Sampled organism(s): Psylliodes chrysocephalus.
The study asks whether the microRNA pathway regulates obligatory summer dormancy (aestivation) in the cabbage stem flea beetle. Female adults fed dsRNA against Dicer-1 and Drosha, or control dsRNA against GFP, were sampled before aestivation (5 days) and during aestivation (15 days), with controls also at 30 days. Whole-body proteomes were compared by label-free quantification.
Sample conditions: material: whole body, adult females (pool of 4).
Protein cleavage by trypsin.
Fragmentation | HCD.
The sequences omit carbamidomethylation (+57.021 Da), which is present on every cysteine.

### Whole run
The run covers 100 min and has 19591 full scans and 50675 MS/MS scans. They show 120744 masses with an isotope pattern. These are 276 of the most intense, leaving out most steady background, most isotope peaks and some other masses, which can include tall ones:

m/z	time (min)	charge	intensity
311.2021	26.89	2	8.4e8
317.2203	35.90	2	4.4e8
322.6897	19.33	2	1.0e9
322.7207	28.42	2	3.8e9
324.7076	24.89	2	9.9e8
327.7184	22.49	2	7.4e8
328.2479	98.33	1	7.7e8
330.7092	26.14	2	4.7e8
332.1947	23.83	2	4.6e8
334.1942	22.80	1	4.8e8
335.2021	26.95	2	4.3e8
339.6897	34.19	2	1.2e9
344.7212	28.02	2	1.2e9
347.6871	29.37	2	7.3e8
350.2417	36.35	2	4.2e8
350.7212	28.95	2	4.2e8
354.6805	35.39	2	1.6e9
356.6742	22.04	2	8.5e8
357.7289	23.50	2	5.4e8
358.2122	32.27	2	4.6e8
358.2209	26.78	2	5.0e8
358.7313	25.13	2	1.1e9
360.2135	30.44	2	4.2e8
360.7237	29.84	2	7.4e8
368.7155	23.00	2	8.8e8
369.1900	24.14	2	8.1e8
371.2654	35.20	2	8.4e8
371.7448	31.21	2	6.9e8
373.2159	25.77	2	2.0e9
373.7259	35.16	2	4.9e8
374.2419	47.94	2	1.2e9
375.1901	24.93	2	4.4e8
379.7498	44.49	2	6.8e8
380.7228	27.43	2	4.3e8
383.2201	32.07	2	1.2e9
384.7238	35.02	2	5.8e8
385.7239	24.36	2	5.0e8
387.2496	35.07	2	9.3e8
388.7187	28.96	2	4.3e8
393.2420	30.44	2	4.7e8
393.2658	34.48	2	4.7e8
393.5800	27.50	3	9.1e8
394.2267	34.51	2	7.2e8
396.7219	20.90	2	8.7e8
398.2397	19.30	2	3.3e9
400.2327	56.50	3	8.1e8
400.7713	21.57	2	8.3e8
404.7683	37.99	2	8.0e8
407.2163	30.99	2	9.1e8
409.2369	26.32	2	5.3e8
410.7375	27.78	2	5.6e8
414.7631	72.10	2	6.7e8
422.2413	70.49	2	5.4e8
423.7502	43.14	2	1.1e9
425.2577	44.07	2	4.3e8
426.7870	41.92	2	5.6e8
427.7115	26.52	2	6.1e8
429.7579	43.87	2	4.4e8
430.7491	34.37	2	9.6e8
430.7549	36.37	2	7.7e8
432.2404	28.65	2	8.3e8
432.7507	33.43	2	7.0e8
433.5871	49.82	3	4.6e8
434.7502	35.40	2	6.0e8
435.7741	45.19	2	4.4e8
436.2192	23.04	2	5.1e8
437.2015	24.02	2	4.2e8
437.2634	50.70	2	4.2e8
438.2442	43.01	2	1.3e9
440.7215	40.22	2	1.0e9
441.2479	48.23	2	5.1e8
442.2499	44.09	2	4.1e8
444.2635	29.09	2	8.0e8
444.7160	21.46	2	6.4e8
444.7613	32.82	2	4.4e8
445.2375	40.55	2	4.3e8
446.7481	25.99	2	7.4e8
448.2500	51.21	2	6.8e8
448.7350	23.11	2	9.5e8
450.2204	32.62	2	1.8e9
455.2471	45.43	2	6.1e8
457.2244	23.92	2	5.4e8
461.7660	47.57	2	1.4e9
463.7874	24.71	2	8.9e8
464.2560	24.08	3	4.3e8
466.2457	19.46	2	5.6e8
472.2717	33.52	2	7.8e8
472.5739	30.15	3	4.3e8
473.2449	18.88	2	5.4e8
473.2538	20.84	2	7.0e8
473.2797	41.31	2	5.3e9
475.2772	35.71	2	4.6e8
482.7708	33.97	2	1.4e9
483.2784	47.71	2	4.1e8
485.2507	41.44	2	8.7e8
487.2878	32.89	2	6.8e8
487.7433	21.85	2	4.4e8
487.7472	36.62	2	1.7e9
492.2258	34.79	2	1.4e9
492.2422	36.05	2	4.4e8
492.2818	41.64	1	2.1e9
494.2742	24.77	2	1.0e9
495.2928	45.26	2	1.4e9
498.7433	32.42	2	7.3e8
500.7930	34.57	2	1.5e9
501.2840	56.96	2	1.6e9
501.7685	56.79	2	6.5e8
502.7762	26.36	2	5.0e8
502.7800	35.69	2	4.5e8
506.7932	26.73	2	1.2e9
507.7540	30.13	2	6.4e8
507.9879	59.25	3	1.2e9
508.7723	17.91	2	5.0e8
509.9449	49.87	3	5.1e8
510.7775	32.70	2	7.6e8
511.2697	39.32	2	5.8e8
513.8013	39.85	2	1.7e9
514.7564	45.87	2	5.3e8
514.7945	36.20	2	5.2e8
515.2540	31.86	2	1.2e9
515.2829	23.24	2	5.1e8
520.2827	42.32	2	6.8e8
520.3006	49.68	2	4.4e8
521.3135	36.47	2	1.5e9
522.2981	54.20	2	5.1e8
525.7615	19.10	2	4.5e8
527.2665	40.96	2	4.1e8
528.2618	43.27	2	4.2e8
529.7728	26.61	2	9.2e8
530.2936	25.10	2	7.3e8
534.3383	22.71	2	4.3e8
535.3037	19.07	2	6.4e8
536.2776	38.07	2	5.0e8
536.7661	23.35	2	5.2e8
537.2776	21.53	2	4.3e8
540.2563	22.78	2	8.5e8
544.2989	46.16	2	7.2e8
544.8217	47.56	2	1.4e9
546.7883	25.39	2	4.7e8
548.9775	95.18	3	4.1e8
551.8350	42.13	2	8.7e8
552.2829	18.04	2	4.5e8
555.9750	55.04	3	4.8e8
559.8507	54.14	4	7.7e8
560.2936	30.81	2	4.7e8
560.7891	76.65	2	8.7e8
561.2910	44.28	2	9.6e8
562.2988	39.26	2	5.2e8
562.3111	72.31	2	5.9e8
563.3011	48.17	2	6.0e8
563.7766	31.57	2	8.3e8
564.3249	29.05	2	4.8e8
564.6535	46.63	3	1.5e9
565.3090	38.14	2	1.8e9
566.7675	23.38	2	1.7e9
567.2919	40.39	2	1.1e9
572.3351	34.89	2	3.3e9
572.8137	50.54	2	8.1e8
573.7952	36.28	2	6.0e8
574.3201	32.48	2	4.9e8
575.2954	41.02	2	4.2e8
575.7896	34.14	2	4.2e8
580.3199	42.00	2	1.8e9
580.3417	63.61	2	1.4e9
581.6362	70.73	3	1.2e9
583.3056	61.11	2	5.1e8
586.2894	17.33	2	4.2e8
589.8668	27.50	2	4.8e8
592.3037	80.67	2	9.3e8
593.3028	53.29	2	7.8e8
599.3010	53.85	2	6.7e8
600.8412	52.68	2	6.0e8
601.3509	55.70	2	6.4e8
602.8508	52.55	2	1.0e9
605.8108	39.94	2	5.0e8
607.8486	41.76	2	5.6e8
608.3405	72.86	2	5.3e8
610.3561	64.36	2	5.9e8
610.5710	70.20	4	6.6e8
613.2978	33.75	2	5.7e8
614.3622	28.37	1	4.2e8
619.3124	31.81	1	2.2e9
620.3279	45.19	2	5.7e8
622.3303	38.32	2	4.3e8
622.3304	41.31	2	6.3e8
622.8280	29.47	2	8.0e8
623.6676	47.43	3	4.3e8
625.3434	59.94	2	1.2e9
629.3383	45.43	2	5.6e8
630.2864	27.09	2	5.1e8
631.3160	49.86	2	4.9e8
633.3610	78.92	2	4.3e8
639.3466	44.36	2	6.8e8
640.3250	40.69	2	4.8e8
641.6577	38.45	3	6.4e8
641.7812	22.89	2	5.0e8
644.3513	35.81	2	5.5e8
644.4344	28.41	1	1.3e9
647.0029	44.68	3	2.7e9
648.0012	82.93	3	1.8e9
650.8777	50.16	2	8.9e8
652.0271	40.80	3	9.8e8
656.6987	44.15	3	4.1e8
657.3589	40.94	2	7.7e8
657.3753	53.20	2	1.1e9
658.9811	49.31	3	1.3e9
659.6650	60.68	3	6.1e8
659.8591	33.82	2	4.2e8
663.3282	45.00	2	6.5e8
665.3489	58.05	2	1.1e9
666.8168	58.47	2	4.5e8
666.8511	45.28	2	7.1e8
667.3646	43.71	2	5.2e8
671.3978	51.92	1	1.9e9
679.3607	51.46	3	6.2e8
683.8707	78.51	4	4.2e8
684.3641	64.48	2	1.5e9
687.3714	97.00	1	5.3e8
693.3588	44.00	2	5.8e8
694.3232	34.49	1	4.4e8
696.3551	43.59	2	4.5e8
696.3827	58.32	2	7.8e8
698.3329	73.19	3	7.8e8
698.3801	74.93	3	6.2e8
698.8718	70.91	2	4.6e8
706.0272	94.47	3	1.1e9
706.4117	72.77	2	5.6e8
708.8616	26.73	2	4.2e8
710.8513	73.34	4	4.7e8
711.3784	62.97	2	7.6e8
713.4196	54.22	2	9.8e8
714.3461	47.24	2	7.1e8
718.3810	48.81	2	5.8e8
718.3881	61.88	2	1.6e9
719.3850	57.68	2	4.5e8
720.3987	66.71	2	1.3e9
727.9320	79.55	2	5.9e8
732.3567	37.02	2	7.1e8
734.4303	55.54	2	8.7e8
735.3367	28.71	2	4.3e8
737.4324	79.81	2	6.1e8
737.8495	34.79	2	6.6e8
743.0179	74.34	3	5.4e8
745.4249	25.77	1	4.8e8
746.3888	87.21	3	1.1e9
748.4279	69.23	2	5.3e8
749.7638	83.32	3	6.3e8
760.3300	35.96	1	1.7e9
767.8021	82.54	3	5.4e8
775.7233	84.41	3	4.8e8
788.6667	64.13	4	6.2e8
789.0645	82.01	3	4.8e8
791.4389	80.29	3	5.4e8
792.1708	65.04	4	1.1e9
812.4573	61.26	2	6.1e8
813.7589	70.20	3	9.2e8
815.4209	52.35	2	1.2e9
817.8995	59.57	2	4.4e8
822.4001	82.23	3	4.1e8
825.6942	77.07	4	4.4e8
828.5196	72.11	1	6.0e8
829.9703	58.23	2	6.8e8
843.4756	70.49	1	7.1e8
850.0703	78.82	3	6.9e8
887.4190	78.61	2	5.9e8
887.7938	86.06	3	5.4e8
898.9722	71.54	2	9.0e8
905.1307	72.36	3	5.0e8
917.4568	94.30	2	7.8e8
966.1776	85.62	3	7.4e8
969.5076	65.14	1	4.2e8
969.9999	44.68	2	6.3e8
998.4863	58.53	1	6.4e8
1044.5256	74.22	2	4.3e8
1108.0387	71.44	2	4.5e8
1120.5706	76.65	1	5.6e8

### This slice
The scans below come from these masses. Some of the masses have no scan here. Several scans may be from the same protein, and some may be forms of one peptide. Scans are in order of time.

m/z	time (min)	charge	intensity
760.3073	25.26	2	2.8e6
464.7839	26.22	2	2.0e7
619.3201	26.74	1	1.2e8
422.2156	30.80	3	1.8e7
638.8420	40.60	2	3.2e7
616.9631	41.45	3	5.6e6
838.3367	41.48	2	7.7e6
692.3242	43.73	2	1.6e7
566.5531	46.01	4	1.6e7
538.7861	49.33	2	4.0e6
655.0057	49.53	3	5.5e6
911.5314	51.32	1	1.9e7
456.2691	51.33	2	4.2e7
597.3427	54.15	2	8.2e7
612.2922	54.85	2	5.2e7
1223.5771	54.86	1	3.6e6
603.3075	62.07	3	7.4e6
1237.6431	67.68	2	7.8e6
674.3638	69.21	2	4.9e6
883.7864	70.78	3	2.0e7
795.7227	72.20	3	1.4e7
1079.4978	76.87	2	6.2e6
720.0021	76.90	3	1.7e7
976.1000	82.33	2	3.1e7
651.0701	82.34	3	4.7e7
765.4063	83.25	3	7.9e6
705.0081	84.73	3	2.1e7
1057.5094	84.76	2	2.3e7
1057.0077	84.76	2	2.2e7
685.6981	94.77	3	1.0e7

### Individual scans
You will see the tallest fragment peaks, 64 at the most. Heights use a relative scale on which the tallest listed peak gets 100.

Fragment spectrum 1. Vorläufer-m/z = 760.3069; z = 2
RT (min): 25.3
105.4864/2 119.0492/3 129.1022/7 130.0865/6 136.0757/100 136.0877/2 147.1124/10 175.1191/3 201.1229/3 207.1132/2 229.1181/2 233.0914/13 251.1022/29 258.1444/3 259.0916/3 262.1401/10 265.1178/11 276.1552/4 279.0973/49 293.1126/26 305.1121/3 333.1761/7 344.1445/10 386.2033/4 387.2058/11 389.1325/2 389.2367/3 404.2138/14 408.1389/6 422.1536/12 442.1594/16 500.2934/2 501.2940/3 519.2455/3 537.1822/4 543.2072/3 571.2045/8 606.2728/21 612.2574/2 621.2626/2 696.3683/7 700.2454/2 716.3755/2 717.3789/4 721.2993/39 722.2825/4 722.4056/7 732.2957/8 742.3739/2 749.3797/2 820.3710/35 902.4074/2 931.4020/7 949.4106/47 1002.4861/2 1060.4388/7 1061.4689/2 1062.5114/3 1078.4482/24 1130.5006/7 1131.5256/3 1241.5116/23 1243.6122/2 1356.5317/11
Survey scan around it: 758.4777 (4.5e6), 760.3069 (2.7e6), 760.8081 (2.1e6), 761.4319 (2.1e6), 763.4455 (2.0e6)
Likeliest peptide: YDYEEVDSDAADK [0.99]
From: phosphoglucomutase (alpha-D-glucose-1,6-bisphosphate-dependent) (PSYICH_LOCUS15297, A0A9P0GIZ6)
Explained peaks: y1 (147.11); y2 (262.14); y3 (333.18); y4 (404.21); y5 (519.25); y6 (606.27); y7 (721.30); y8 (820.37); y9 (949.41); y10 (1078.45); y11 (1241.51); y11 2+ (621.26); y12 (1356.53); b2 (279.10); b3 (442.16); b4 (571.20); b5 (700.25); y1-H2O (129.10); y1-NH3 (130.09); y4-H2O (386.20); y9-H2O (931.40); y10-H2O (1060.44); y11-H2O 2+ (612.26); a2 (251.10); a4 (543.21); internal EV-CO (201.12); internal EV (229.12); internal EE (259.09); internal YE-CO (265.12); internal YE (293.11); internal EVD (344.14); internal DSDA (389.13); internal DYE (408.14); internal YEE (422.15); internal DYEE (537.18); imm(Y) (136.08)

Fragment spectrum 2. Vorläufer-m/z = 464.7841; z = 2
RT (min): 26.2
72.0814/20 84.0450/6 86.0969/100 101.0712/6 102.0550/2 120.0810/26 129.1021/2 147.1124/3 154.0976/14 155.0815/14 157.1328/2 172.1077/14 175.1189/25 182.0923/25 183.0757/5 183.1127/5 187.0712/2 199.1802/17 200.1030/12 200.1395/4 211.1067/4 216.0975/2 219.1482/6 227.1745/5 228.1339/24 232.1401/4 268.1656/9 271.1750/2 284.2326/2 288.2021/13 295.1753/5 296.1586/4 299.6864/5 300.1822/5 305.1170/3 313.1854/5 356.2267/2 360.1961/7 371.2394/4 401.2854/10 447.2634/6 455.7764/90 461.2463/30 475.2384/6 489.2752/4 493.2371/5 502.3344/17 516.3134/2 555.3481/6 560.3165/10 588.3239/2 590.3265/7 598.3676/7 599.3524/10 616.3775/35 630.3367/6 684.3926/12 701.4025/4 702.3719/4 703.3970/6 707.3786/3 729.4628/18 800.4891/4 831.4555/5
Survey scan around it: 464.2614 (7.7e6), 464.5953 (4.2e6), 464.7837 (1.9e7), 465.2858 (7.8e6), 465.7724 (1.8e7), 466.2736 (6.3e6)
Likeliest peptide: QAINTIIR [0.99]
From: phosphoglucomutase (alpha-D-glucose-1,6-bisphosphate-dependent) (PSYICH_LOCUS15297, A0A9P0GIZ6)
Explained peaks: y1 (175.12); y2 (288.20); y3 (401.29); y4 (502.33); y5 (616.38); y6 (729.46); y7 (800.49); b2 (200.10); b3 (313.19); y2-NH3 (271.18); y5-H2O (598.37); y5-NH3 (599.35); y5-H2O 2+ (299.69); y5-NH3 2+ (300.18); y6-H2O 2+ (356.23); b2-H2O (182.09); b2-NH3 (183.08); b3-H2O (295.18); b3-NH3 (296.16); a1 (101.07); a2 (172.11); parent-H2O 2+ (455.78); internal II-CO (199.18); internal IN-CO (200.14); internal NT (216.10); internal II (227.17); internal IN (228.13); imm(Q-NH3) (84.05); imm(L/I) (86.10)

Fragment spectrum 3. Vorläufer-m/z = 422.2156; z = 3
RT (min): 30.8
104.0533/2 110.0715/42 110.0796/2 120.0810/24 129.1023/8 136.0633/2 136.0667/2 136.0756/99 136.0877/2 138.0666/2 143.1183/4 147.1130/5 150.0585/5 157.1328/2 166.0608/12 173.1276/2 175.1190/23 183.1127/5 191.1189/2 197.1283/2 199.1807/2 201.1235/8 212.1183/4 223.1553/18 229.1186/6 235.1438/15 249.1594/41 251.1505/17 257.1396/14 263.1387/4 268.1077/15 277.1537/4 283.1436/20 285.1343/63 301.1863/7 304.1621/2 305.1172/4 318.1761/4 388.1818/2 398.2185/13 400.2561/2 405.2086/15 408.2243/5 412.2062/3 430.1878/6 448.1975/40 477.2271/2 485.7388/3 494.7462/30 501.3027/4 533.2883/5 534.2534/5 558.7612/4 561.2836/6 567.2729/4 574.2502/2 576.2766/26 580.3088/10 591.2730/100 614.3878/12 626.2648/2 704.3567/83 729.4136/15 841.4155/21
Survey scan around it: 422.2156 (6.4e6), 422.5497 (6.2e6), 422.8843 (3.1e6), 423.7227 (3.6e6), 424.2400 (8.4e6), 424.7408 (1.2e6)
Likeliest peptide: LYFHIGETER [0.99]
From: GOLD domain-containing protein (PSYICH_LOCUS6329, A0A9P0CWM2)
Explained peaks: y1 (175.12); y2 (304.16); y3 (405.21); y4 (534.25); y5 (591.27); y6 (704.36); y7 (841.42); y8 2+ (494.75); y9 2+ (576.28); b2 (277.15); b4 (561.28); y3-NH3 (388.18); y5-NH3 (574.25); y7-H2O 2+ (412.21); y8-H2O 2+ (485.74); y9-H2O 2+ (567.27); a2 (249.16); a4 (533.29); internal HI-CO (223.16); internal HI (251.15); internal FH-CO (257.14); internal FH (285.13); internal FHI (398.22); internal YFH (448.20); imm(H) (110.07); imm(F) (120.08); imm(Y) (136.08)

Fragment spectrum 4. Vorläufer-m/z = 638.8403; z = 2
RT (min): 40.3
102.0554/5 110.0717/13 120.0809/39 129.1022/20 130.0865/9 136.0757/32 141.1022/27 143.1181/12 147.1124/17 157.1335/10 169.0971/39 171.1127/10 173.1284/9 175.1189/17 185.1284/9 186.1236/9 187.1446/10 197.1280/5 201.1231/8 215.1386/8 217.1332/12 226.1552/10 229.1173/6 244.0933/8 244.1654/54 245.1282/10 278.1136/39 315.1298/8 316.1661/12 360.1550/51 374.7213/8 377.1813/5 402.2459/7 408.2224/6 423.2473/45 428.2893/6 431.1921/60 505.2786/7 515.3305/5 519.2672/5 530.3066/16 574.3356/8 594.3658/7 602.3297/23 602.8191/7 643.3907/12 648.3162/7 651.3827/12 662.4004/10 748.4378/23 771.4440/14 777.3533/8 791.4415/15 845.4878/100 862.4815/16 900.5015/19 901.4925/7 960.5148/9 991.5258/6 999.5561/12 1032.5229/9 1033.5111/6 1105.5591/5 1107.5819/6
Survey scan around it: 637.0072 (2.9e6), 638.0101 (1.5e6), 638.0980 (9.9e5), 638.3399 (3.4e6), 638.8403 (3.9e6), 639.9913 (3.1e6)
Likeliest peptide: APFDPPGPPGVPK as its M+1 isotope [0.90]
Explained peaks: y1 (147.11); y2 (244.17); y6 (594.37); y7 (651.38); y8 (748.44); y8 2+ (374.72); y9 (845.49); y9 2+ (423.25); y10 (960.51); y11 (1107.58); y12 2+ (602.82); b2 (169.10); b3 (316.17); b4 (431.19); b11 (1032.52); y1-H2O (129.10); y1-NH3 (130.09); y2-H2O (226.16); a2 (141.10); internal VP (197.13); internal PF-CO (217.13); internal PF (245.13); internal PFD (360.16); internal PGPPGV (505.28); imm(F) (120.08)
Probably co-isolated: YNVEQIANAVR, charge 2, m/z 638.84; its peaks: y1 (175.12); b2 (278.11); b3 (377.18); y5 (530.31); y6 (643.39); y7 (771.44); y9 (999.56)

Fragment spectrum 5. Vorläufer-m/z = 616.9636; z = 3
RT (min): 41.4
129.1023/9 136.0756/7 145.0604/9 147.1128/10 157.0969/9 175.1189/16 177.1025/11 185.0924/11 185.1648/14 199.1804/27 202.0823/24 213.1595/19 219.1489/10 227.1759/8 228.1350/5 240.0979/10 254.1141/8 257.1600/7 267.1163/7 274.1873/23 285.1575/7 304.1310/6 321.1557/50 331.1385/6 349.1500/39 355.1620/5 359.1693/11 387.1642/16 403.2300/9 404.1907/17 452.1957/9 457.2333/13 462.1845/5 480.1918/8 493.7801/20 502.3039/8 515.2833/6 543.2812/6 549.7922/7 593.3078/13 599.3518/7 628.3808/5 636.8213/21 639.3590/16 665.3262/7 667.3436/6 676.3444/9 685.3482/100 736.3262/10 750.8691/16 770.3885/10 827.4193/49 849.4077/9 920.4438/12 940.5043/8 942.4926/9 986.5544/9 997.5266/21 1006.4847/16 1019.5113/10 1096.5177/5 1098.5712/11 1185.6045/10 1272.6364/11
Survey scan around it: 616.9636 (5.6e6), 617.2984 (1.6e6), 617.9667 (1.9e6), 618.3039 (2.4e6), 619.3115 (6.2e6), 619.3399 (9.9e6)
Likeliest peptide: SGGFMPSSTGIGMHVEVR [0.99]
From: GOLD domain-containing protein (PSYICH_LOCUS6329, A0A9P0CWM2)
Explained peaks: y1 (175.12); y2 (274.19); y3 (403.23); y4 (502.30); y5 (639.36); y7 (827.42); y8 (940.50); y9 (997.53); y10 (1098.57); y10 2+ (549.79); y11 (1185.60); y11 2+ (593.31); y12 (1272.64); y12 2+ (636.82); y13 2+ (685.35); y14 2+ (750.87); b2 (145.06); b3 (202.08); b4 (349.15); b5 (480.19); y2-NH3 (257.16); y13-H2O 2+ (676.34); b4-H2O (331.14); b5-H2O (462.18); a4 (321.16); a5 (452.20); internal PS-CO (157.10); internal PS (185.09); internal GIG (228.14); internal PSSTGI (543.28)
Probably co-isolated: VLVAICQICR, charge 2, m/z 616.34; its peaks: b2 (213.16); y5 (736.33); y6 (849.41); y7 (920.44); y8 (1019.51)

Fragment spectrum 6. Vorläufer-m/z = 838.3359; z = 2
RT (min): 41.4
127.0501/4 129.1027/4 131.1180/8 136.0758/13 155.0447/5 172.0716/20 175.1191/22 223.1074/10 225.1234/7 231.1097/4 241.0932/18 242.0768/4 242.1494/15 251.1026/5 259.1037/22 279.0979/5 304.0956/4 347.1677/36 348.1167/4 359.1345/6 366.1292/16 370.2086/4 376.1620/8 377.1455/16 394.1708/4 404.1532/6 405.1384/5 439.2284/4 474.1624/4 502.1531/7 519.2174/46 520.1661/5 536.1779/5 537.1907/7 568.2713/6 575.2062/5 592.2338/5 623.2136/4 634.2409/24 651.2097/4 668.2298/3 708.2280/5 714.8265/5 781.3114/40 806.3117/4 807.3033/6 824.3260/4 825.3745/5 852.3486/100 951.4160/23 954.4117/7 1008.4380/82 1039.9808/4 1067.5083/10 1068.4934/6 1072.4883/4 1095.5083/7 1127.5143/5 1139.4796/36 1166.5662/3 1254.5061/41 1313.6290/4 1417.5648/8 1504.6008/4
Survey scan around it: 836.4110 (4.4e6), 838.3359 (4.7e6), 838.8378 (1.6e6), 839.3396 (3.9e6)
Likeliest peptide: GNSYDMGVAFDGDGDR [0.99]
From: phosphoglucomutase (alpha-D-glucose-1,6-bisphosphate-dependent) (PSYICH_LOCUS15297, A0A9P0GIZ6)
Explained peaks: y1 (175.12); y3 (347.17); y5 (519.22); y6 (634.24); y7 (781.31); y8 (852.35); y9 (951.42); y10 (1008.44); y11 (1139.48); y12 (1254.51); y13 (1417.56); y14 (1504.60); b2 (172.07); b3 (259.10); b5 (537.19); b6 (668.23); b8 (824.33); b2-NH3 (155.04); b3-H2O (241.09); b3-NH3 (242.08); b4-H2O (404.15); b4-NH3 (405.14); b5-NH3 (520.17); b6-NH3 (651.21); b7-NH3 (708.23); b8-H2O (806.31); b8-NH3 (807.30); a3 (231.11); internal SY-CO (223.11); internal SY (251.10); internal YD (279.10); internal DMG (304.10); internal SYD-H2O (348.12); internal SYD (366.13); imm(Y) (136.08)
Probably co-isolated: LQQFFNHHM[Oxidation]FVLEQEEYTR, charge 3, m/z 838.06; its peaks: b2 (242.15); b3 (370.21); y3 (439.23); y4 (568.27); y6 (825.37); y7 (954.41); y9 (1166.57); y10 (1313.63)

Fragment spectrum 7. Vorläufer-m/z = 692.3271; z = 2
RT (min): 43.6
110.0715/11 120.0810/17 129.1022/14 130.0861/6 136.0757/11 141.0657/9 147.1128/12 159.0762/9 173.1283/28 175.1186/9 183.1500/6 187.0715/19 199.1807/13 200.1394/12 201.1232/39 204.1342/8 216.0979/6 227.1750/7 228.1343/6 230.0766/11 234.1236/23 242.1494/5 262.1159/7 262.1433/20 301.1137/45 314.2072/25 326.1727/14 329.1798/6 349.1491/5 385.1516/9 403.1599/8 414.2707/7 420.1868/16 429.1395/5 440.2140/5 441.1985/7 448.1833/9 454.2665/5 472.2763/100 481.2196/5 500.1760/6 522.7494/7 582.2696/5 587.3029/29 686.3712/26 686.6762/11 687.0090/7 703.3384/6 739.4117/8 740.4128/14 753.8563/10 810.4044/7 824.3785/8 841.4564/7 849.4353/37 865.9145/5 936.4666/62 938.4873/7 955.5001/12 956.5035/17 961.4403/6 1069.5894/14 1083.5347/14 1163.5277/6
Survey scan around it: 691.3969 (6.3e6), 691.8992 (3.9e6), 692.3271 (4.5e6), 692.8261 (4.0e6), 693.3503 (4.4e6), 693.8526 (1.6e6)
Likeliest peptide: ADNFSYVDPIDK [0.99]
From: phosphoglucomutase (alpha-D-glucose-1,6-bisphosphate-dependent) (PSYICH_LOCUS15297, A0A9P0GIZ6)
Explained peaks: y1 (147.11); y4 (472.28); y5 (587.30); y6 (686.37); y7 (849.44); y8 (936.47); y9 (1083.53); b2 (187.07); b3 (301.11); b4 (448.18); y1-H2O (129.10); y1-NH3 (130.09); y4-H2O (454.27); a2 (159.08); a4 (420.19); internal DN (230.08); internal DPI (326.17); internal NFS (349.15); internal DPID (441.20); imm(F) (120.08); imm(Y) (136.08)

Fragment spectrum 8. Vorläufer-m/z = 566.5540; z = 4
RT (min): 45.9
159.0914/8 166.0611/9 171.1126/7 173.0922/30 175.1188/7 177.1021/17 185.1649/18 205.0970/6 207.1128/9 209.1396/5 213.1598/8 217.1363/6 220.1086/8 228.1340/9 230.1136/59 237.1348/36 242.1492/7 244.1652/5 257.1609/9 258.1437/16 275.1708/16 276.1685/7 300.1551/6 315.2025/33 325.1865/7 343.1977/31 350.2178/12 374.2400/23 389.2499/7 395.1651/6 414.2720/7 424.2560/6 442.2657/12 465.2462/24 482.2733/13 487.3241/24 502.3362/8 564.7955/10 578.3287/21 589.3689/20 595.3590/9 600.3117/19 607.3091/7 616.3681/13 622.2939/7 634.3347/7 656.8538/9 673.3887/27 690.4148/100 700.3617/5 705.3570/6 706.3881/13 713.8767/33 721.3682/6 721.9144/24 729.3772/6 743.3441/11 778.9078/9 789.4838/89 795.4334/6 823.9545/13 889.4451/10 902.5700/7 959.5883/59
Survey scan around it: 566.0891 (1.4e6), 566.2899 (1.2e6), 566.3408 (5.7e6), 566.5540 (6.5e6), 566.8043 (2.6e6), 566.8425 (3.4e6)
Likeliest peptide: VHLDIQVGEHAINYGEIVQK as its M+1 isotope [0.99]
From: GOLD domain-containing protein (PSYICH_LOCUS6329, A0A9P0CWM2)
Explained peaks: y2 (275.17); y3 (374.24); y4 (487.32); y4 2+ (244.17); y5 (616.37); y6 (673.39); y13 2+ (729.38); y14 2+ (778.91); b2 (237.13); b3 (350.22); b4 (465.25); b5 (578.33); b6 (706.39); b10 2+ (564.80); b11 2+ (600.31); b12 2+ (656.85); b13 2+ (713.88); y2-H2O (257.16); y2-NH3 (258.14); b13-NH3 2+ (705.36); a2 (209.14); internal GEI (300.16); internal GEHA (395.17)

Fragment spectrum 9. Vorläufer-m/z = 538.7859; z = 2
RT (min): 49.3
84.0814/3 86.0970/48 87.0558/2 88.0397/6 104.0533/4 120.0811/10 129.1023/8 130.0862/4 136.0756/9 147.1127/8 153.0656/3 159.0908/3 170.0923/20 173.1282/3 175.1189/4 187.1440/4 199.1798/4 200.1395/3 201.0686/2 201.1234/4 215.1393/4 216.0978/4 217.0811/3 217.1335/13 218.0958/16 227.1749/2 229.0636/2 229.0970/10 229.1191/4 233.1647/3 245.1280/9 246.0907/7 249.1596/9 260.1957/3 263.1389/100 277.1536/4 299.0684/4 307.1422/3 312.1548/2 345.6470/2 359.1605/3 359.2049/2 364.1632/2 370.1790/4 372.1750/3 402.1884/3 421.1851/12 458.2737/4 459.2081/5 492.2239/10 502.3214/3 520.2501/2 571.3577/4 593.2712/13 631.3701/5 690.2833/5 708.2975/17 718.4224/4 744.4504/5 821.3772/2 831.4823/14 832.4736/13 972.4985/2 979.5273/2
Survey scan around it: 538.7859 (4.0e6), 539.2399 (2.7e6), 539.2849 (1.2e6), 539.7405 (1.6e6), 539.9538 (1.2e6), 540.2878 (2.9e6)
Likeliest peptide: NMSIEEILK [0.99]
From: phosphoglucomutase (alpha-D-glucose-1,6-bisphosphate-dependent) (PSYICH_LOCUS15297, A0A9P0GIZ6)
Explained peaks: y1 (147.11); y2 (260.20); y4 (502.32); y5 (631.37); y6 (744.45); y7 (831.48); b2 (246.09); y1-H2O (129.10); y1-NH3 (130.09); b2-NH3 (229.06); a1 (87.06); a2 (218.10); internal IEE (372.18); internal SIEE (459.21); imm(K-NH3) (84.08); imm(L/I) (86.10); imm(M) (104.05)

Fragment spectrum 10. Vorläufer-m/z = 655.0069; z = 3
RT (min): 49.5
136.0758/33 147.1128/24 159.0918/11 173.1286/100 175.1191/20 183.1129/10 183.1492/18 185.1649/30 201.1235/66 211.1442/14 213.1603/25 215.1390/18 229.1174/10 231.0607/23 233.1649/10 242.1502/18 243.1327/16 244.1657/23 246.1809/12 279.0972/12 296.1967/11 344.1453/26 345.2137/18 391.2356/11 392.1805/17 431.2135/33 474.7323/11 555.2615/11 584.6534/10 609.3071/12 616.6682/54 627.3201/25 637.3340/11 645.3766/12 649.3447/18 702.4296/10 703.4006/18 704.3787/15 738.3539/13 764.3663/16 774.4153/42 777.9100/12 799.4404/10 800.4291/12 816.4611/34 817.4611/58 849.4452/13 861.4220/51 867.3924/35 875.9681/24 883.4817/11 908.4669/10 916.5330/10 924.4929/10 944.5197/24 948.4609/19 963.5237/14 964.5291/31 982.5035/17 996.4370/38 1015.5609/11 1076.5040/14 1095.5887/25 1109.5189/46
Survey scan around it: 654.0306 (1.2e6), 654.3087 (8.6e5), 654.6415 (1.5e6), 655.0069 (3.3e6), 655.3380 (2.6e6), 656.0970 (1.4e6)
Likeliest peptide: RIFVEELGASPDNNVFR [0.99]
From: phosphoglucomutase (alpha-D-glucose-1,6-bisphosphate-dependent) (PSYICH_LOCUS15297, A0A9P0GIZ6)
Explained peaks: y1 (175.12); y5 (649.34); y6 (764.37); y7 (861.42); y7 2+ (431.21); y8 (948.46); y8 2+ (474.73); y10 (1076.50); b5 (645.38); b6 (774.42); b8 (944.52); b9 (1015.56)

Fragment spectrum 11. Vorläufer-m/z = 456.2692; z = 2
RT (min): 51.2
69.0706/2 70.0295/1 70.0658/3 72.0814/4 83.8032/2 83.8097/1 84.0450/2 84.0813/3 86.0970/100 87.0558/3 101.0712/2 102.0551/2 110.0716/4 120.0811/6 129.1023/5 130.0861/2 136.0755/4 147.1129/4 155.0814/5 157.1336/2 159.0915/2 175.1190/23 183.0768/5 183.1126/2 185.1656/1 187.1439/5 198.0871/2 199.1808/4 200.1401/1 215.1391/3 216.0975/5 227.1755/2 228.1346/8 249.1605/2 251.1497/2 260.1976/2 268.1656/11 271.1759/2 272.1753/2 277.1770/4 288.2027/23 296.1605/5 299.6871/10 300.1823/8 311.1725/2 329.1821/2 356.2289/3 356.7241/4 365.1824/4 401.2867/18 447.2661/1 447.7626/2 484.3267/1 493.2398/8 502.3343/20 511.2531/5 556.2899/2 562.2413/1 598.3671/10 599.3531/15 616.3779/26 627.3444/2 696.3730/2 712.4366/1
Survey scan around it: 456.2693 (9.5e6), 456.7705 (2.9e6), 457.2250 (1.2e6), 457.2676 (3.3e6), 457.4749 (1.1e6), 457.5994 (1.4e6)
Compared with scan 2, this peptide measures about 17.03 Da lighter. The peaks in common include scan 2's y1, y2, y3, y4 and y5. Shifted by that mass: that scan's b2 to 183.08, b3 to 296.16.
Likeliest peptide: [Gln->pyro-Glu]-QAINTIIR [0.99]
From: phosphoglucomutase (alpha-D-glucose-1,6-bisphosphate-dependent) (PSYICH_LOCUS15297, A0A9P0GIZ6)
Explained peaks: y1 (175.12); y2 (288.20); y3 (401.29); y4 (502.33); y5 (616.38); b2 (183.08); b3 (296.16); b5 (511.25); y2-NH3 (271.18); y4-H2O (484.33); y5-H2O (598.37); y5-NH3 (599.35); y5-H2O 2+ (299.69); y5-NH3 2+ (300.18); y6-NH3 (712.44); y6-H2O 2+ (356.23); y6-NH3 2+ (356.72); b5-H2O (493.24); a1 (84.05); a2 (155.08); a3 (268.17); parent-H2O 2+ (447.27); internal TI-CO (187.14); internal NT-H2O (198.09); internal II-CO (199.18); internal IN-CO (200.14); internal TI (215.14); internal NT (216.10); internal II (227.18); internal IN (228.13); internal INT-H2O (311.17); internal INT (329.18); imm(L/I) (86.10); imm(N) (87.06); imm(Q) (101.07)

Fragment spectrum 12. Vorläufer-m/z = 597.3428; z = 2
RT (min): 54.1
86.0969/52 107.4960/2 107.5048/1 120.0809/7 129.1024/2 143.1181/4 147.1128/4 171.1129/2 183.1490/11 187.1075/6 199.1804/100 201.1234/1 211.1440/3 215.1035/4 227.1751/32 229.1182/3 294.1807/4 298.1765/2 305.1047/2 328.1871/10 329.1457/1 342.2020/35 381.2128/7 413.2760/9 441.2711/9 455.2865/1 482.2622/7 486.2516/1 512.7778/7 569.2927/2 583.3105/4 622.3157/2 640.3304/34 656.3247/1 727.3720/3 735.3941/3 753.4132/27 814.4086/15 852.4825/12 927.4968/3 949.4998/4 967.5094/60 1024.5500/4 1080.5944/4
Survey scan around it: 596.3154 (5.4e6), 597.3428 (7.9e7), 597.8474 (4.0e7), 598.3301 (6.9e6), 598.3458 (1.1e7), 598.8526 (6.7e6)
Likeliest peptide: LIDVLGTTSFK [0.99]
From: phosphoglucomutase (alpha-D-glucose-1,6-bisphosphate-dependent) (PSYICH_LOCUS15297, A0A9P0GIZ6)
Explained peaks: y1 (147.11); y2 (294.18); y3 (381.21); y4 (482.26); y5 (583.31); y6 (640.33); y7 (753.41); y8 (852.48); y9 (967.51); y10 (1080.59); b2 (227.18); b3 (342.20); b4 (441.27); y1-H2O (129.10); y6-H2O (622.32); y9-H2O (949.50); a2 (199.18); a4 (413.28); internal DV-CO (187.11); internal ID-CO (201.12); internal DV (215.10); internal ID (229.12); internal IDV (328.19); imm(L/I) (86.10); imm(F) (120.08)
Probably co-isolated: VAPISFLYER, charge 2, m/z 597.83; its peaks: b2 (171.11); y5 (727.37); y6 (814.41); y7 (927.50); y8 (1024.55)

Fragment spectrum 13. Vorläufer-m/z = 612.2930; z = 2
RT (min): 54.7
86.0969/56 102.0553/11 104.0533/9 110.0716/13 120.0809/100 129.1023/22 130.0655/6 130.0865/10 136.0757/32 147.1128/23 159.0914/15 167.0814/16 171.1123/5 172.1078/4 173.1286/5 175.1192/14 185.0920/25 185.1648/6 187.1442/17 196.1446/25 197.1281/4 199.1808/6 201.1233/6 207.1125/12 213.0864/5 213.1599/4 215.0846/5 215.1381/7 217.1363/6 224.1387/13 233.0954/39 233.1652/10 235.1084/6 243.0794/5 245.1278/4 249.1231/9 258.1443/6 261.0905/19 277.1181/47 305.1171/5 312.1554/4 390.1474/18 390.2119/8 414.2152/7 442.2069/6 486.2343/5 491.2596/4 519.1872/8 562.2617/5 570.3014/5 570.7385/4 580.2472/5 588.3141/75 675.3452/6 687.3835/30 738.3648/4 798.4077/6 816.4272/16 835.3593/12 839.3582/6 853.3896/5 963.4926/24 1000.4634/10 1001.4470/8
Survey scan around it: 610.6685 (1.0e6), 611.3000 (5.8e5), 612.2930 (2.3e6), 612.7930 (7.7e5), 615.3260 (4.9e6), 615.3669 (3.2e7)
Likeliest peptide: EMFEVPTGWK [0.99]
From: phosphoglucomutase (alpha-D-glucose-1,6-bisphosphate-dependent) (PSYICH_LOCUS15297, A0A9P0GIZ6)
Explained peaks: y1 (147.11); y3 (390.21); y4 (491.26); y5 (588.31); y6 (687.38); y7 (816.43); y8 (963.49); b2 (261.09); y1-H2O (129.10); y1-NH3 (130.09); y5-H2O (570.30); y7-H2O (798.41); b2-H2O (243.08); b3-H2O (390.15); b4-H2O (519.19); a1 (102.06); a2 (233.10); internal VP (197.13); internal FE-CO (249.12); internal FE (277.12); internal PTGW (442.21); imm(M) (104.05); imm(F) (120.08); imm(W) (159.09)

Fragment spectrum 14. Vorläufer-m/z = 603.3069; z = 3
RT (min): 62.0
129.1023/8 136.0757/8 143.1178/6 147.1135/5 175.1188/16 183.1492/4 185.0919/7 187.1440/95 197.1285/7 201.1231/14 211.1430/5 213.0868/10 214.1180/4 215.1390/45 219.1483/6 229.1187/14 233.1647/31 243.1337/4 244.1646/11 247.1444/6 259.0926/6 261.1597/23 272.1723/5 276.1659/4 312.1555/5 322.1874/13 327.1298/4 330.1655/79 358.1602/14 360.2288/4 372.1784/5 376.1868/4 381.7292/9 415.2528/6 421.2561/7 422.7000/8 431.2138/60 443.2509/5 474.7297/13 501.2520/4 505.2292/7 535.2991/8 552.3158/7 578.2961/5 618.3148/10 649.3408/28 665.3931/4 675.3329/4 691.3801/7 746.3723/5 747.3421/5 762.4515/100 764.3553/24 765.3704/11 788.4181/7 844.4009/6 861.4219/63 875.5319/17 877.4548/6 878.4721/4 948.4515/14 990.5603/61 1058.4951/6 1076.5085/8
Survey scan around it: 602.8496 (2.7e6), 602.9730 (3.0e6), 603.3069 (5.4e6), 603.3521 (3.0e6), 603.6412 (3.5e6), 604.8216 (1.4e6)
Likeliest peptide: IFVEELGASPDNNVFR as its M+1 isotope [0.99]
From: phosphoglucomutase (alpha-D-glucose-1,6-bisphosphate-dependent) (PSYICH_LOCUS15297, A0A9P0GIZ6)
Explained peaks: y1 (175.12); y2 (322.19); y3 (421.26); y4 (535.30); y5 (649.34); y7 (861.42); y7 2+ (431.21); y8 (948.45); y8 2+ (474.73); y10 (1076.51); b2 (261.16); b3 (360.23); b5 (618.31); b7 (788.42); y6-NH3 (747.34); y7-NH3 (844.40); y7-NH3 2+ (422.70); y10-H2O (1058.50); y14-NH3 2+ (765.37); a2 (233.16); internal PDN (327.13); internal VEE (358.16); internal EEL (372.18); internal FVE (376.19); internal FVEE (505.23)

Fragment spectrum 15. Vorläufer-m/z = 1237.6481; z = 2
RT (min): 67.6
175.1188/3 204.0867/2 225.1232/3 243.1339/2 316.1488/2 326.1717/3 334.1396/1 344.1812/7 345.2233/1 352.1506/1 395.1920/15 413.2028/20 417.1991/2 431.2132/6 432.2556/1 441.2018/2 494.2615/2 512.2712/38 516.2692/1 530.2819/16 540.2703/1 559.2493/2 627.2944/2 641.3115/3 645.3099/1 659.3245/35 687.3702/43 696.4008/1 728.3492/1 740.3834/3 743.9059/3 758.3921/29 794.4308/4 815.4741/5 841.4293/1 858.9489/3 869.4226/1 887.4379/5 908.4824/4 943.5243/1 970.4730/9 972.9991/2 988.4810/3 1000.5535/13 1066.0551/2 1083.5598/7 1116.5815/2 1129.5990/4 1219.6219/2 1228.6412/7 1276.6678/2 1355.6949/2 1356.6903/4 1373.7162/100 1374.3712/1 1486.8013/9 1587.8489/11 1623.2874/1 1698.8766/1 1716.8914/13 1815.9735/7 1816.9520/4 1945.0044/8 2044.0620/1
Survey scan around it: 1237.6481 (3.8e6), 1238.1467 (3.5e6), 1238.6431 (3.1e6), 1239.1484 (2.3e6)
Likeliest peptide: [Acetyl]-SLTSVEVETIPFEGQKPGTSGLR [0.99]
From: phosphoglucomutase (alpha-D-glucose-1,6-bisphosphate-dependent) (PSYICH_LOCUS15297, A0A9P0GIZ6)
Explained peaks: y1 (175.12); y3 (345.22); y4 (432.26); y8 (815.47); y9 (943.52); y10 (1000.55); y11 (1129.60); y12 (1276.67); y13 (1373.72); y14 (1486.80); y14 2+ (743.91); y15 (1587.85); y15 2+ (794.43); y16 (1716.89); y16 2+ (858.95); y17 (1815.97); y17 2+ (908.48); y18 (1945.00); y18 2+ (973.00); y19 (2044.06); y20 2+ (1066.06); y21 2+ (1116.58); b2 (243.13); b3 (344.18); b4 (431.21); b5 (530.28); b6 (659.32); b7 (758.39); b8 (887.44); b9 (988.48); y13-H2O (1355.69); y13-NH3 (1356.69); y16-H2O (1698.88); b2-H2O (225.12); b3-H2O (326.17); b4-H2O (413.20); b5-H2O (512.27); b6-H2O (641.31); b7-H2O (740.38); b8-H2O (869.42); b9-H2O (970.47); b10-H2O (1083.56); parent-H2O 2+ (1228.64); internal SVE (316.15); internal FEG (334.14); internal TSVE (417.20); internal PFEGQ (559.25)

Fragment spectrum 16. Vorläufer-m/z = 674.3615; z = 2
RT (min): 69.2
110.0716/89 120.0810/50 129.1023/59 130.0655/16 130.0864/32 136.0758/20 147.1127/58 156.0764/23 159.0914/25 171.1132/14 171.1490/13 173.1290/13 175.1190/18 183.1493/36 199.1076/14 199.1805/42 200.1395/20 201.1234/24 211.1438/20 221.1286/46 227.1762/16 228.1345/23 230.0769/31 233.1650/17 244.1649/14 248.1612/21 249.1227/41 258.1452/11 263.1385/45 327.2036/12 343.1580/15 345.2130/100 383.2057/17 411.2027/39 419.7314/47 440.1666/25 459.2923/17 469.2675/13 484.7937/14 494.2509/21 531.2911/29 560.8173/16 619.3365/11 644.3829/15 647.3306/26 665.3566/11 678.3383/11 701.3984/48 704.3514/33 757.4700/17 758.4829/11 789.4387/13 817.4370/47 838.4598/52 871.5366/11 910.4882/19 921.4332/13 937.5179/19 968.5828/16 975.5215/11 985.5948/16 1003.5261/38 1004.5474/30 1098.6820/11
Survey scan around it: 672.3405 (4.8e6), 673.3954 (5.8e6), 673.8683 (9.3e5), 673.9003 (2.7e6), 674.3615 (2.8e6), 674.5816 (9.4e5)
Likeliest peptide: [Gln->pyro-Glu]-QWIVHGIWPTK [0.99]
From: Uncharacterized protein (PSYICH_LOCUS1554, A0A9P0G531)
Explained peaks: y1 (147.11); y2 (248.16); y3 (345.21); y4 (531.29); y5 (644.38); y6 (701.40); y7 (838.46); y7 2+ (419.73); y8 (937.52); y8 2+ (469.27); b3 (411.20); b5 (647.33); b6 (704.35); b7 (817.44); b8 (1003.53); y1-H2O (129.10); y1-NH3 (130.09); y3-H2O (327.20); a3 (383.21); a5 (619.34); a7 (789.44); a8 (975.52); parent-H2O 2+ (665.36); internal GI (171.11); internal PT (199.11); internal HGIW (494.25); imm(H) (110.07); imm(W) (159.09)

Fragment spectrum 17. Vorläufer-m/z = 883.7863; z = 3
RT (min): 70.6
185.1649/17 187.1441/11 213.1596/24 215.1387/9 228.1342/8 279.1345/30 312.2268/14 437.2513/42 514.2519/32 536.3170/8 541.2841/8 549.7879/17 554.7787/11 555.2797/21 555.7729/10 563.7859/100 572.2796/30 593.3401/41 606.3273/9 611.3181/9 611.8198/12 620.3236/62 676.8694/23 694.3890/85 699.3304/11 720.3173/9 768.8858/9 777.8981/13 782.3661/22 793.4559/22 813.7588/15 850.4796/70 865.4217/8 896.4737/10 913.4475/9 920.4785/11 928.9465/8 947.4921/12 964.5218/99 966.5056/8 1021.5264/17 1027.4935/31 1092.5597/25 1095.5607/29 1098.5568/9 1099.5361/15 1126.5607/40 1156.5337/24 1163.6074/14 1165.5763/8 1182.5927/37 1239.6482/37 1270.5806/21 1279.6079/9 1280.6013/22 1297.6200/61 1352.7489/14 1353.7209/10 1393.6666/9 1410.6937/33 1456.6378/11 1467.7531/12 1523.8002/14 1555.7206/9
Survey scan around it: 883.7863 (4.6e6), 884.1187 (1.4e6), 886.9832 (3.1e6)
Likeliest peptide: GTEQRPPFNVLIDSMNGVTGVYVR [0.99]
From: phosphoglucomutase (alpha-D-glucose-1,6-bisphosphate-dependent) (PSYICH_LOCUS15297, A0A9P0GIZ6)
Explained peaks: y3 (437.25); y4 (536.32); y5 (593.34); y6 (694.39); y7 (793.46); y8 (850.48); y9 (964.52); y10 (1095.56); y11 (1182.59); y12 (1297.62); y13 (1410.69); y14 (1523.80); b5 (572.28); b8 (913.45); b9 (1027.49); b9 2+ (514.25); b10 (1126.56); b10 2+ (563.79); b11 (1239.65); b11 2+ (620.32); b12 2+ (676.87); b13 (1467.75); b14 2+ (777.90); b17 2+ (928.95); y9-NH3 (947.49); y11-NH3 (1165.58); y12-H2O (1279.61); y12-NH3 (1280.60); y13-NH3 (1393.67); b10-H2O 2+ (554.78); b10-NH3 2+ (555.28); b11-H2O 2+ (611.32); b11-NH3 2+ (611.82); b14-H2O 2+ (768.89); internal VL-CO (185.16); internal VL (213.16)

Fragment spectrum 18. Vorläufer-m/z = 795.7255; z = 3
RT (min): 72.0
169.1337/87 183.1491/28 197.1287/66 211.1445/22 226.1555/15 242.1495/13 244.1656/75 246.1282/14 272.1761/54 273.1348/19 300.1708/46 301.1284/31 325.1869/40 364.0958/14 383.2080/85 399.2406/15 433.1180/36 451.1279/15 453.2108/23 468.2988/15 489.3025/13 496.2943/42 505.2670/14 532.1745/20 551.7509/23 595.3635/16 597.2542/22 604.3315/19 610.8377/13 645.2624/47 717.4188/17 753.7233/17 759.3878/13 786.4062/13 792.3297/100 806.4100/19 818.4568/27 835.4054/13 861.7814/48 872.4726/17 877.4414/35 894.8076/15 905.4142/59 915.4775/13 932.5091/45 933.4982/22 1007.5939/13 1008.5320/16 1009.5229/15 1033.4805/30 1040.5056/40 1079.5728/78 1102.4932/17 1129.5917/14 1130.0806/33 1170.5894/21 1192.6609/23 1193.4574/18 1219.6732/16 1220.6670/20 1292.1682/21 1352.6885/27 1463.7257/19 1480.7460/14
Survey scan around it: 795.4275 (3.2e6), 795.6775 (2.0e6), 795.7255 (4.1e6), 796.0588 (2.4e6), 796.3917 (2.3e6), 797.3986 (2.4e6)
Likeliest peptide: HYTENFIQCIFNTLDDKVK [0.99]
From: phosphoglucomutase (alpha-D-glucose-1,6-bisphosphate-dependent) (PSYICH_LOCUS15297, A0A9P0GIZ6)
Explained peaks: y4 (489.30); y5 (604.33); y6 (717.42); y7 (818.46); y8 (932.51); y9 (1079.57); y10 (1192.66); y11 (1352.69); y12 (1480.75); b2 (301.13); b5 (645.26); b6 (792.33); b7 (905.41); b7 2+ (453.21); b8 (1033.48); b9 2+ (597.25); y8-NH3 (915.48); y12-NH3 (1463.73); a2 (273.13)

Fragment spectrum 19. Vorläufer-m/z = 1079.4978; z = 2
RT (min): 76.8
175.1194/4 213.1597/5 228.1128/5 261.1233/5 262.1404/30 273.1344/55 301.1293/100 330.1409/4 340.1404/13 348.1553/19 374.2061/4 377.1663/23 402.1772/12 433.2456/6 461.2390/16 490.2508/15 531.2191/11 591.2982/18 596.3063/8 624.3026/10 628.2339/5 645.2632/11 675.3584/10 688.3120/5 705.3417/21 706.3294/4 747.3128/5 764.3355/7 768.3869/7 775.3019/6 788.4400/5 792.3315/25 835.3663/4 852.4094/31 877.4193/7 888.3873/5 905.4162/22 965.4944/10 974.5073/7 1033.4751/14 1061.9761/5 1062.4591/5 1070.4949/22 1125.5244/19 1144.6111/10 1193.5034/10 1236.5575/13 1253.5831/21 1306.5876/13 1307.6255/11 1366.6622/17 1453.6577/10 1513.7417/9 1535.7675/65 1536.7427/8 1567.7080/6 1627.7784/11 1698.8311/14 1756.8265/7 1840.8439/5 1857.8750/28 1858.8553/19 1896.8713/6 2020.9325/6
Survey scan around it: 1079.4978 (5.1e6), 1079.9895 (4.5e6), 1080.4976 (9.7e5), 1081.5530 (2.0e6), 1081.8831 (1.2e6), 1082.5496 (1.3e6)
Relative to scan 18, the neutral mass is about 227.17 Da lighter. Shared peaks include that scan's b2, b5, b6, b7 and b8. Moved by the same mass: scan 18's y5 to 377.17 (y3 here), y6 to 490.25 (y4 here), y8 to 705.34 (y6 here), y9 to 852.41 (y7 here), y10 to 965.49 (y8 here).
Likeliest peptide: HYTENFIQCIFNTLDDK [0.99]
From: phosphoglucomutase (alpha-D-glucose-1,6-bisphosphate-dependent) (PSYICH_LOCUS15297, A0A9P0GIZ6)
Explained peaks: y2 (262.14); y3 (377.17); y4 (490.25); y5 (591.30); y6 (705.34); y7 (852.41); y8 (965.49); y9 (1125.52); y10 (1253.58); y11 (1366.66); y12 (1513.74); y13 (1627.78); y14 (1756.83); y15 (1857.88); y16 (2020.93); b2 (301.13); b3 (402.18); b4 (531.22); b5 (645.26); b6 (792.33); b7 (905.42); b8 (1033.48); b9 (1193.50); b10 (1306.59); b11 (1453.66); b12 (1567.71); b15 (1896.87); y6-NH3 (688.31); y10-NH3 (1236.56); y15-NH3 (1840.84); b5-NH3 (628.23); b6-NH3 (775.30); b7-NH3 (888.39); a2 (273.13); a6 (764.34); a7 (877.42); parent-H2O 2+ (1070.49)

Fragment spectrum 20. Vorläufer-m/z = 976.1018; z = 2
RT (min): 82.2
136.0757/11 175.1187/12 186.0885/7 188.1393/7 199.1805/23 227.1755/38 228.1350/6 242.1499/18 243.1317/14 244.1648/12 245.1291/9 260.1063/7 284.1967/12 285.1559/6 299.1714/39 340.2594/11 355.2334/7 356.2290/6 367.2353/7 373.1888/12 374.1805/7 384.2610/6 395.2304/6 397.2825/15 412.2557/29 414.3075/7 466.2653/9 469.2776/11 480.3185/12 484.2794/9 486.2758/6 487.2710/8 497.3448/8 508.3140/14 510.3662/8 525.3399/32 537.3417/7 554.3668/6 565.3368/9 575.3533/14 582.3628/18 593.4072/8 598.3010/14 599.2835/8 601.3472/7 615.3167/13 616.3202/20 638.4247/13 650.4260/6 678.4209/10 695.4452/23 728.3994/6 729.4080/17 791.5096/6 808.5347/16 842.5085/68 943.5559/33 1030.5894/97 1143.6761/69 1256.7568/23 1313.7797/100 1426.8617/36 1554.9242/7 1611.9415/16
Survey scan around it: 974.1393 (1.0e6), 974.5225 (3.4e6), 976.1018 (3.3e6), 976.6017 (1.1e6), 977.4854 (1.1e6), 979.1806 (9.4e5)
Likeliest peptide: LIIGQLGLLSTPAVSSLIR [0.99]
From: phosphoglucomutase (alpha-D-glucose-1,6-bisphosphate-dependent) (PSYICH_LOCUS15297, A0A9P0GIZ6)
Explained peaks: y1 (175.12); y5 (575.35); y8 (842.51); y9 (943.56); y10 (1030.59); y11 (1143.68); y12 (1256.76); y13 (1313.78); y14 (1426.86); y15 (1554.92); y16 (1611.94); b2 (227.18); b3 (340.26); b4 (397.28); b5 (525.34); b6 (638.42); b7 (695.45); b8 (808.53); y3-NH3 (384.26); b5-NH3 (508.31); b7-NH3 (678.42); b8-NH3 (791.51); a2 (199.18); a5 (497.34); internal GQ (186.09); internal QL (242.15); internal IIG (284.20); internal IGQ (299.17); internal IIGQ (412.26)

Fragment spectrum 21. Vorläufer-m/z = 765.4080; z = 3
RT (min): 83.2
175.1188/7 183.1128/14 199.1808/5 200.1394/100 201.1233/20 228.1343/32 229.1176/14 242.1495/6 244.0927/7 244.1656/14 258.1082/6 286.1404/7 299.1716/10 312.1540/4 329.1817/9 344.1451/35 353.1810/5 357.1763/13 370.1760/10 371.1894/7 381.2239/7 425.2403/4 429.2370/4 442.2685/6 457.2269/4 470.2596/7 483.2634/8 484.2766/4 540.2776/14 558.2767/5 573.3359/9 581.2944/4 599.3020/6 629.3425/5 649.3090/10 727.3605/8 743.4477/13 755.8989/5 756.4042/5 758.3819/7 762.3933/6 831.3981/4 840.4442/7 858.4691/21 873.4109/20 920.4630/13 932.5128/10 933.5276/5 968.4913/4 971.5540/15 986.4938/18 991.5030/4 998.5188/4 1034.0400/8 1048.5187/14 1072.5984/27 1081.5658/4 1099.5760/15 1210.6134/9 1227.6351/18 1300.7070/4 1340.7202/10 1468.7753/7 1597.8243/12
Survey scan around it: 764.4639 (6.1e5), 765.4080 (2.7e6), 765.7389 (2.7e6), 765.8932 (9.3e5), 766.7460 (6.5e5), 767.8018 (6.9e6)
Likeliest peptide: NIAGDLIEQIQLIDEFTHPK [0.99]
From: Phenylalanine--tRNA ligase, mitochondrial (PSYICH_LOCUS14135, A0A9P0D5E7)
Explained peaks: y2 (244.17); y3 (381.22); y5 (629.34); y6 (758.38); y7 (873.41); y8 (986.49); y9 (1099.58); y10 (1227.64); y11 (1340.72); y12 (1468.78); y13 (1597.82); y17 2+ (998.52); y18 2+ (1034.04); b2 (228.13); b3 (299.17); y8-H2O (968.49); y9-H2O (1081.57); y10-NH3 (1210.61); a2 (200.14); internal DL-CO (201.12); internal DL (229.12); internal QI (242.15); internal AGD (244.09); internal EQ (258.11); internal GDL (286.14); internal IEQ-H2O (353.18); internal IAGD (357.18); internal IEQ (371.19); internal QLID (470.26); internal LIEQ (484.28)

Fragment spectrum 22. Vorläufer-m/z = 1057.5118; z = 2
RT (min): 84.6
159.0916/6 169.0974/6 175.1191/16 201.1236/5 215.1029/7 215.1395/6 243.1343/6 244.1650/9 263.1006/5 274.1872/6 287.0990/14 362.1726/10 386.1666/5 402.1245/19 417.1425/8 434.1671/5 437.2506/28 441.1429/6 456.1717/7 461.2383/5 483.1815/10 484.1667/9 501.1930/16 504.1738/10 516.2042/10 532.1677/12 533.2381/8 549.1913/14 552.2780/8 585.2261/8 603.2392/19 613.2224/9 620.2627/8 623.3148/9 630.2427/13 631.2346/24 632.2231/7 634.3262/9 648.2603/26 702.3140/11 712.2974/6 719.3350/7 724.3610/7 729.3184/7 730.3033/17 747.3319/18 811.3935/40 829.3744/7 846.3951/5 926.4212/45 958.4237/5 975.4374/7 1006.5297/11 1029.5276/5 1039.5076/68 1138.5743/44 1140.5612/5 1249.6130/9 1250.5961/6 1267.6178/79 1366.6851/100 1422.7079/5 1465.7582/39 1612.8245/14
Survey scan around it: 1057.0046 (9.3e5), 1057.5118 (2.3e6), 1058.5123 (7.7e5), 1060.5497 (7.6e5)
Likeliest peptide: VDGNDFVVEVIDSTADYVR as its M+1 isotope [0.99]
From: phosphoglucomutase (alpha-D-glucose-1,6-bisphosphate-dependent) (PSYICH_LOCUS15297, A0A9P0GIZ6)
Explained peaks: y1 (175.12); y2 (274.19); y3 (437.25); y4 (552.28); y5 (623.31); y6 (724.36); y7 (811.39); y8 (926.42); y9 (1039.51); y10 (1138.57); y11 (1267.62); y12 (1366.69); y13 (1465.76); y14 (1612.82); b2 (215.10); b4 (386.17); b5 (501.19); b6 (648.26); b7 (747.33); b8 (846.40); b9 (975.44); y11-H2O (1249.61); y11-NH3 (1250.60); b5-H2O (483.18); b5-NH3 (484.17); b6-NH3 (631.23); b7-H2O (729.32); b7-NH3 (730.30); b8-NH3 (829.37); b9-NH3 (958.42); a7 (719.34); internal DF (263.10); internal DGN (287.10); internal DFV (362.17); internal DGND (402.12); internal GNDF (434.17); internal DFVV (461.24)

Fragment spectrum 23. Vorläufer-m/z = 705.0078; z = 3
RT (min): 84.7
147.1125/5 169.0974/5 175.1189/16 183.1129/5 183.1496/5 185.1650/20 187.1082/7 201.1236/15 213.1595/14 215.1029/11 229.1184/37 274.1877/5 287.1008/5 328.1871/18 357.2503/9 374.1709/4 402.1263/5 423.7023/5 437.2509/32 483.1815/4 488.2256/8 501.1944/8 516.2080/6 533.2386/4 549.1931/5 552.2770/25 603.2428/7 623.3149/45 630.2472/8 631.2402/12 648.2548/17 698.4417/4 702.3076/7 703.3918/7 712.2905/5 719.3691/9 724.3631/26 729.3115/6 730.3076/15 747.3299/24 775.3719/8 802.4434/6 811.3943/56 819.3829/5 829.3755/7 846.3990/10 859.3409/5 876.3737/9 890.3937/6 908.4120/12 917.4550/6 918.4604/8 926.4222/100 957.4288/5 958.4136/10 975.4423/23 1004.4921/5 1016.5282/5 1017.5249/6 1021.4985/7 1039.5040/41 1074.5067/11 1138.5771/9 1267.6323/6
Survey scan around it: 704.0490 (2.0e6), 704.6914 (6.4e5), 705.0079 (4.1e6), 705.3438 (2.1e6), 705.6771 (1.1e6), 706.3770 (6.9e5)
Likeliest peptide: VDGNDFVVEVIDSTADYVR [0.99]
From: phosphoglucomutase (alpha-D-glucose-1,6-bisphosphate-dependent) (PSYICH_LOCUS15297, A0A9P0GIZ6)
Explained peaks: y1 (175.12); y2 (274.19); y3 (437.25); y4 (552.28); y5 (623.31); y6 (724.36); y7 (811.39); y8 (926.42); y9 (1039.50); y10 (1138.58); b2 (215.10); b5 (501.19); b7 (747.33); b8 (846.40); b9 (975.44); b10 (1074.51); y8-H2O (908.41); y9-H2O (1021.50); b5-H2O (483.18); b6-H2O (630.25); b6-NH3 (631.24); b7-NH3 (730.31); b8-NH3 (829.38); b9-H2O (957.43); b9-NH3 (958.41); a2 (187.11); internal VI-CO (185.17); internal VE-CO (201.12); internal VI (213.16); internal VE (229.12); internal DGN (287.10); internal VVE (328.19); internal DGND (402.13)

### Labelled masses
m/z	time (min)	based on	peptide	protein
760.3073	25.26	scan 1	YDYEEVDSDAADK	phosphoglucomutase (alpha-D-glucose-1,6-bisphosphate-dependent) (A0A9P0GIZ6)
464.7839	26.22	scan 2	QAINTIIR	phosphoglucomutase (alpha-D-glucose-1,6-bisphosphate-dependent) (A0A9P0GIZ6)
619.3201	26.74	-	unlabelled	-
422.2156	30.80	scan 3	LYFHIGETER	GOLD domain-containing protein (A0A9P0CWM2)
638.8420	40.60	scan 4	APFDPPGPPGVPK as its M+1 isotope	-
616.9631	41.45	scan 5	SGGFMPSSTGIGMHVEVR	GOLD domain-containing protein (A0A9P0CWM2)
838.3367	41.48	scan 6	GNSYDMGVAFDGDGDR	phosphoglucomutase (alpha-D-glucose-1,6-bisphosphate-dependent) (A0A9P0GIZ6)
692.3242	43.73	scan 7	ADNFSYVDPIDK	phosphoglucomutase (alpha-D-glucose-1,6-bisphosphate-dependent) (A0A9P0GIZ6)
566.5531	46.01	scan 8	VHLDIQVGEHAINYGEIVQK as its M+1 isotope	GOLD domain-containing protein (A0A9P0CWM2)
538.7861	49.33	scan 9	NMSIEEILK	phosphoglucomutase (alpha-D-glucose-1,6-bisphosphate-dependent) (A0A9P0GIZ6)
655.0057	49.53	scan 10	RIFVEELGASPDNNVFR	phosphoglucomutase (alpha-D-glucose-1,6-bisphosphate-dependent) (A0A9P0GIZ6)
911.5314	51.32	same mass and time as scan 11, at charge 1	[Gln->pyro-Glu]-QAINTIIR	phosphoglucomutase (alpha-D-glucose-1,6-bisphosphate-dependent) (A0A9P0GIZ6)
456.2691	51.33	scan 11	[Gln->pyro-Glu]-QAINTIIR	phosphoglucomutase (alpha-D-glucose-1,6-bisphosphate-dependent) (A0A9P0GIZ6)
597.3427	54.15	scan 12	LIDVLGTTSFK	phosphoglucomutase (alpha-D-glucose-1,6-bisphosphate-dependent) (A0A9P0GIZ6)
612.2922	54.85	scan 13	EMFEVPTGWK	phosphoglucomutase (alpha-D-glucose-1,6-bisphosphate-dependent) (A0A9P0GIZ6)
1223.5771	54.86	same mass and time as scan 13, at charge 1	EMFEVPTGWK	phosphoglucomutase (alpha-D-glucose-1,6-bisphosphate-dependent) (A0A9P0GIZ6)
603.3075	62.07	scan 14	IFVEELGASPDNNVFR as its M+1 isotope	phosphoglucomutase (alpha-D-glucose-1,6-bisphosphate-dependent) (A0A9P0GIZ6)
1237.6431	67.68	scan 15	[Acetyl]-SLTSVEVETIPFEGQKPGTSGLR	phosphoglucomutase (alpha-D-glucose-1,6-bisphosphate-dependent) (A0A9P0GIZ6)
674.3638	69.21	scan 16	[Gln->pyro-Glu]-QWIVHGIWPTK	Uncharacterized protein (A0A9P0G531)
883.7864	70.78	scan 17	GTEQRPPFNVLIDSMNGVTGVYVR	phosphoglucomutase (alpha-D-glucose-1,6-bisphosphate-dependent) (A0A9P0GIZ6)
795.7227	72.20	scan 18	HYTENFIQCIFNTLDDKVK	phosphoglucomutase (alpha-D-glucose-1,6-bisphosphate-dependent) (A0A9P0GIZ6)
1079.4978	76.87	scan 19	HYTENFIQCIFNTLDDK	phosphoglucomutase (alpha-D-glucose-1,6-bisphosphate-dependent) (A0A9P0GIZ6)
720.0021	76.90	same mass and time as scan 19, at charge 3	HYTENFIQCIFNTLDDK	phosphoglucomutase (alpha-D-glucose-1,6-bisphosphate-dependent) (A0A9P0GIZ6)
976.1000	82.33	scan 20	LIIGQLGLLSTPAVSSLIR	phosphoglucomutase (alpha-D-glucose-1,6-bisphosphate-dependent) (A0A9P0GIZ6)
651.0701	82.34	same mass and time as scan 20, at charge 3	LIIGQLGLLSTPAVSSLIR	phosphoglucomutase (alpha-D-glucose-1,6-bisphosphate-dependent) (A0A9P0GIZ6)
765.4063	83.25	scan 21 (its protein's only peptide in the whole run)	NIAGDLIEQIQLIDEFTHPK	Phenylalanine--tRNA ligase, mitochondrial (A0A9P0D5E7) (rests on one peptide)
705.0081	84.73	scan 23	VDGNDFVVEVIDSTADYVR	phosphoglucomutase (alpha-D-glucose-1,6-bisphosphate-dependent) (A0A9P0GIZ6)
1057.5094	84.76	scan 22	VDGNDFVVEVIDSTADYVR as its M+1 isotope	phosphoglucomutase (alpha-D-glucose-1,6-bisphosphate-dependent) (A0A9P0GIZ6)
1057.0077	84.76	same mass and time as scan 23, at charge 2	VDGNDFVVEVIDSTADYVR	phosphoglucomutase (alpha-D-glucose-1,6-bisphosphate-dependent) (A0A9P0GIZ6)
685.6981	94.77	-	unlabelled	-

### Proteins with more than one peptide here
- Scans 1, 2, 6, 7, 9, 10, 11, 12, 13, 14, 15, 17, 18, 19, 20, 22 and 23: 15 peptides of phosphoglucomutase (alpha-D-glucose-1,6-bisphosphate-dependent) (PSYICH_LOCUS15297, A0A9P0GIZ6). These scans cover residues 2-24, 34-52, 68-75, 85-103, 167-196, 213-253, 281-296, 354-363, 409-417, 431-443 and 474-485 of its 563 residues.
- Scans 3, 5 and 8: 3 peptides of GOLD domain-containing protein (PSYICH_LOCUS6329, A0A9P0CWM2). These scans cover residues 23-32, 58-75 and 122-141 of its 218 residues.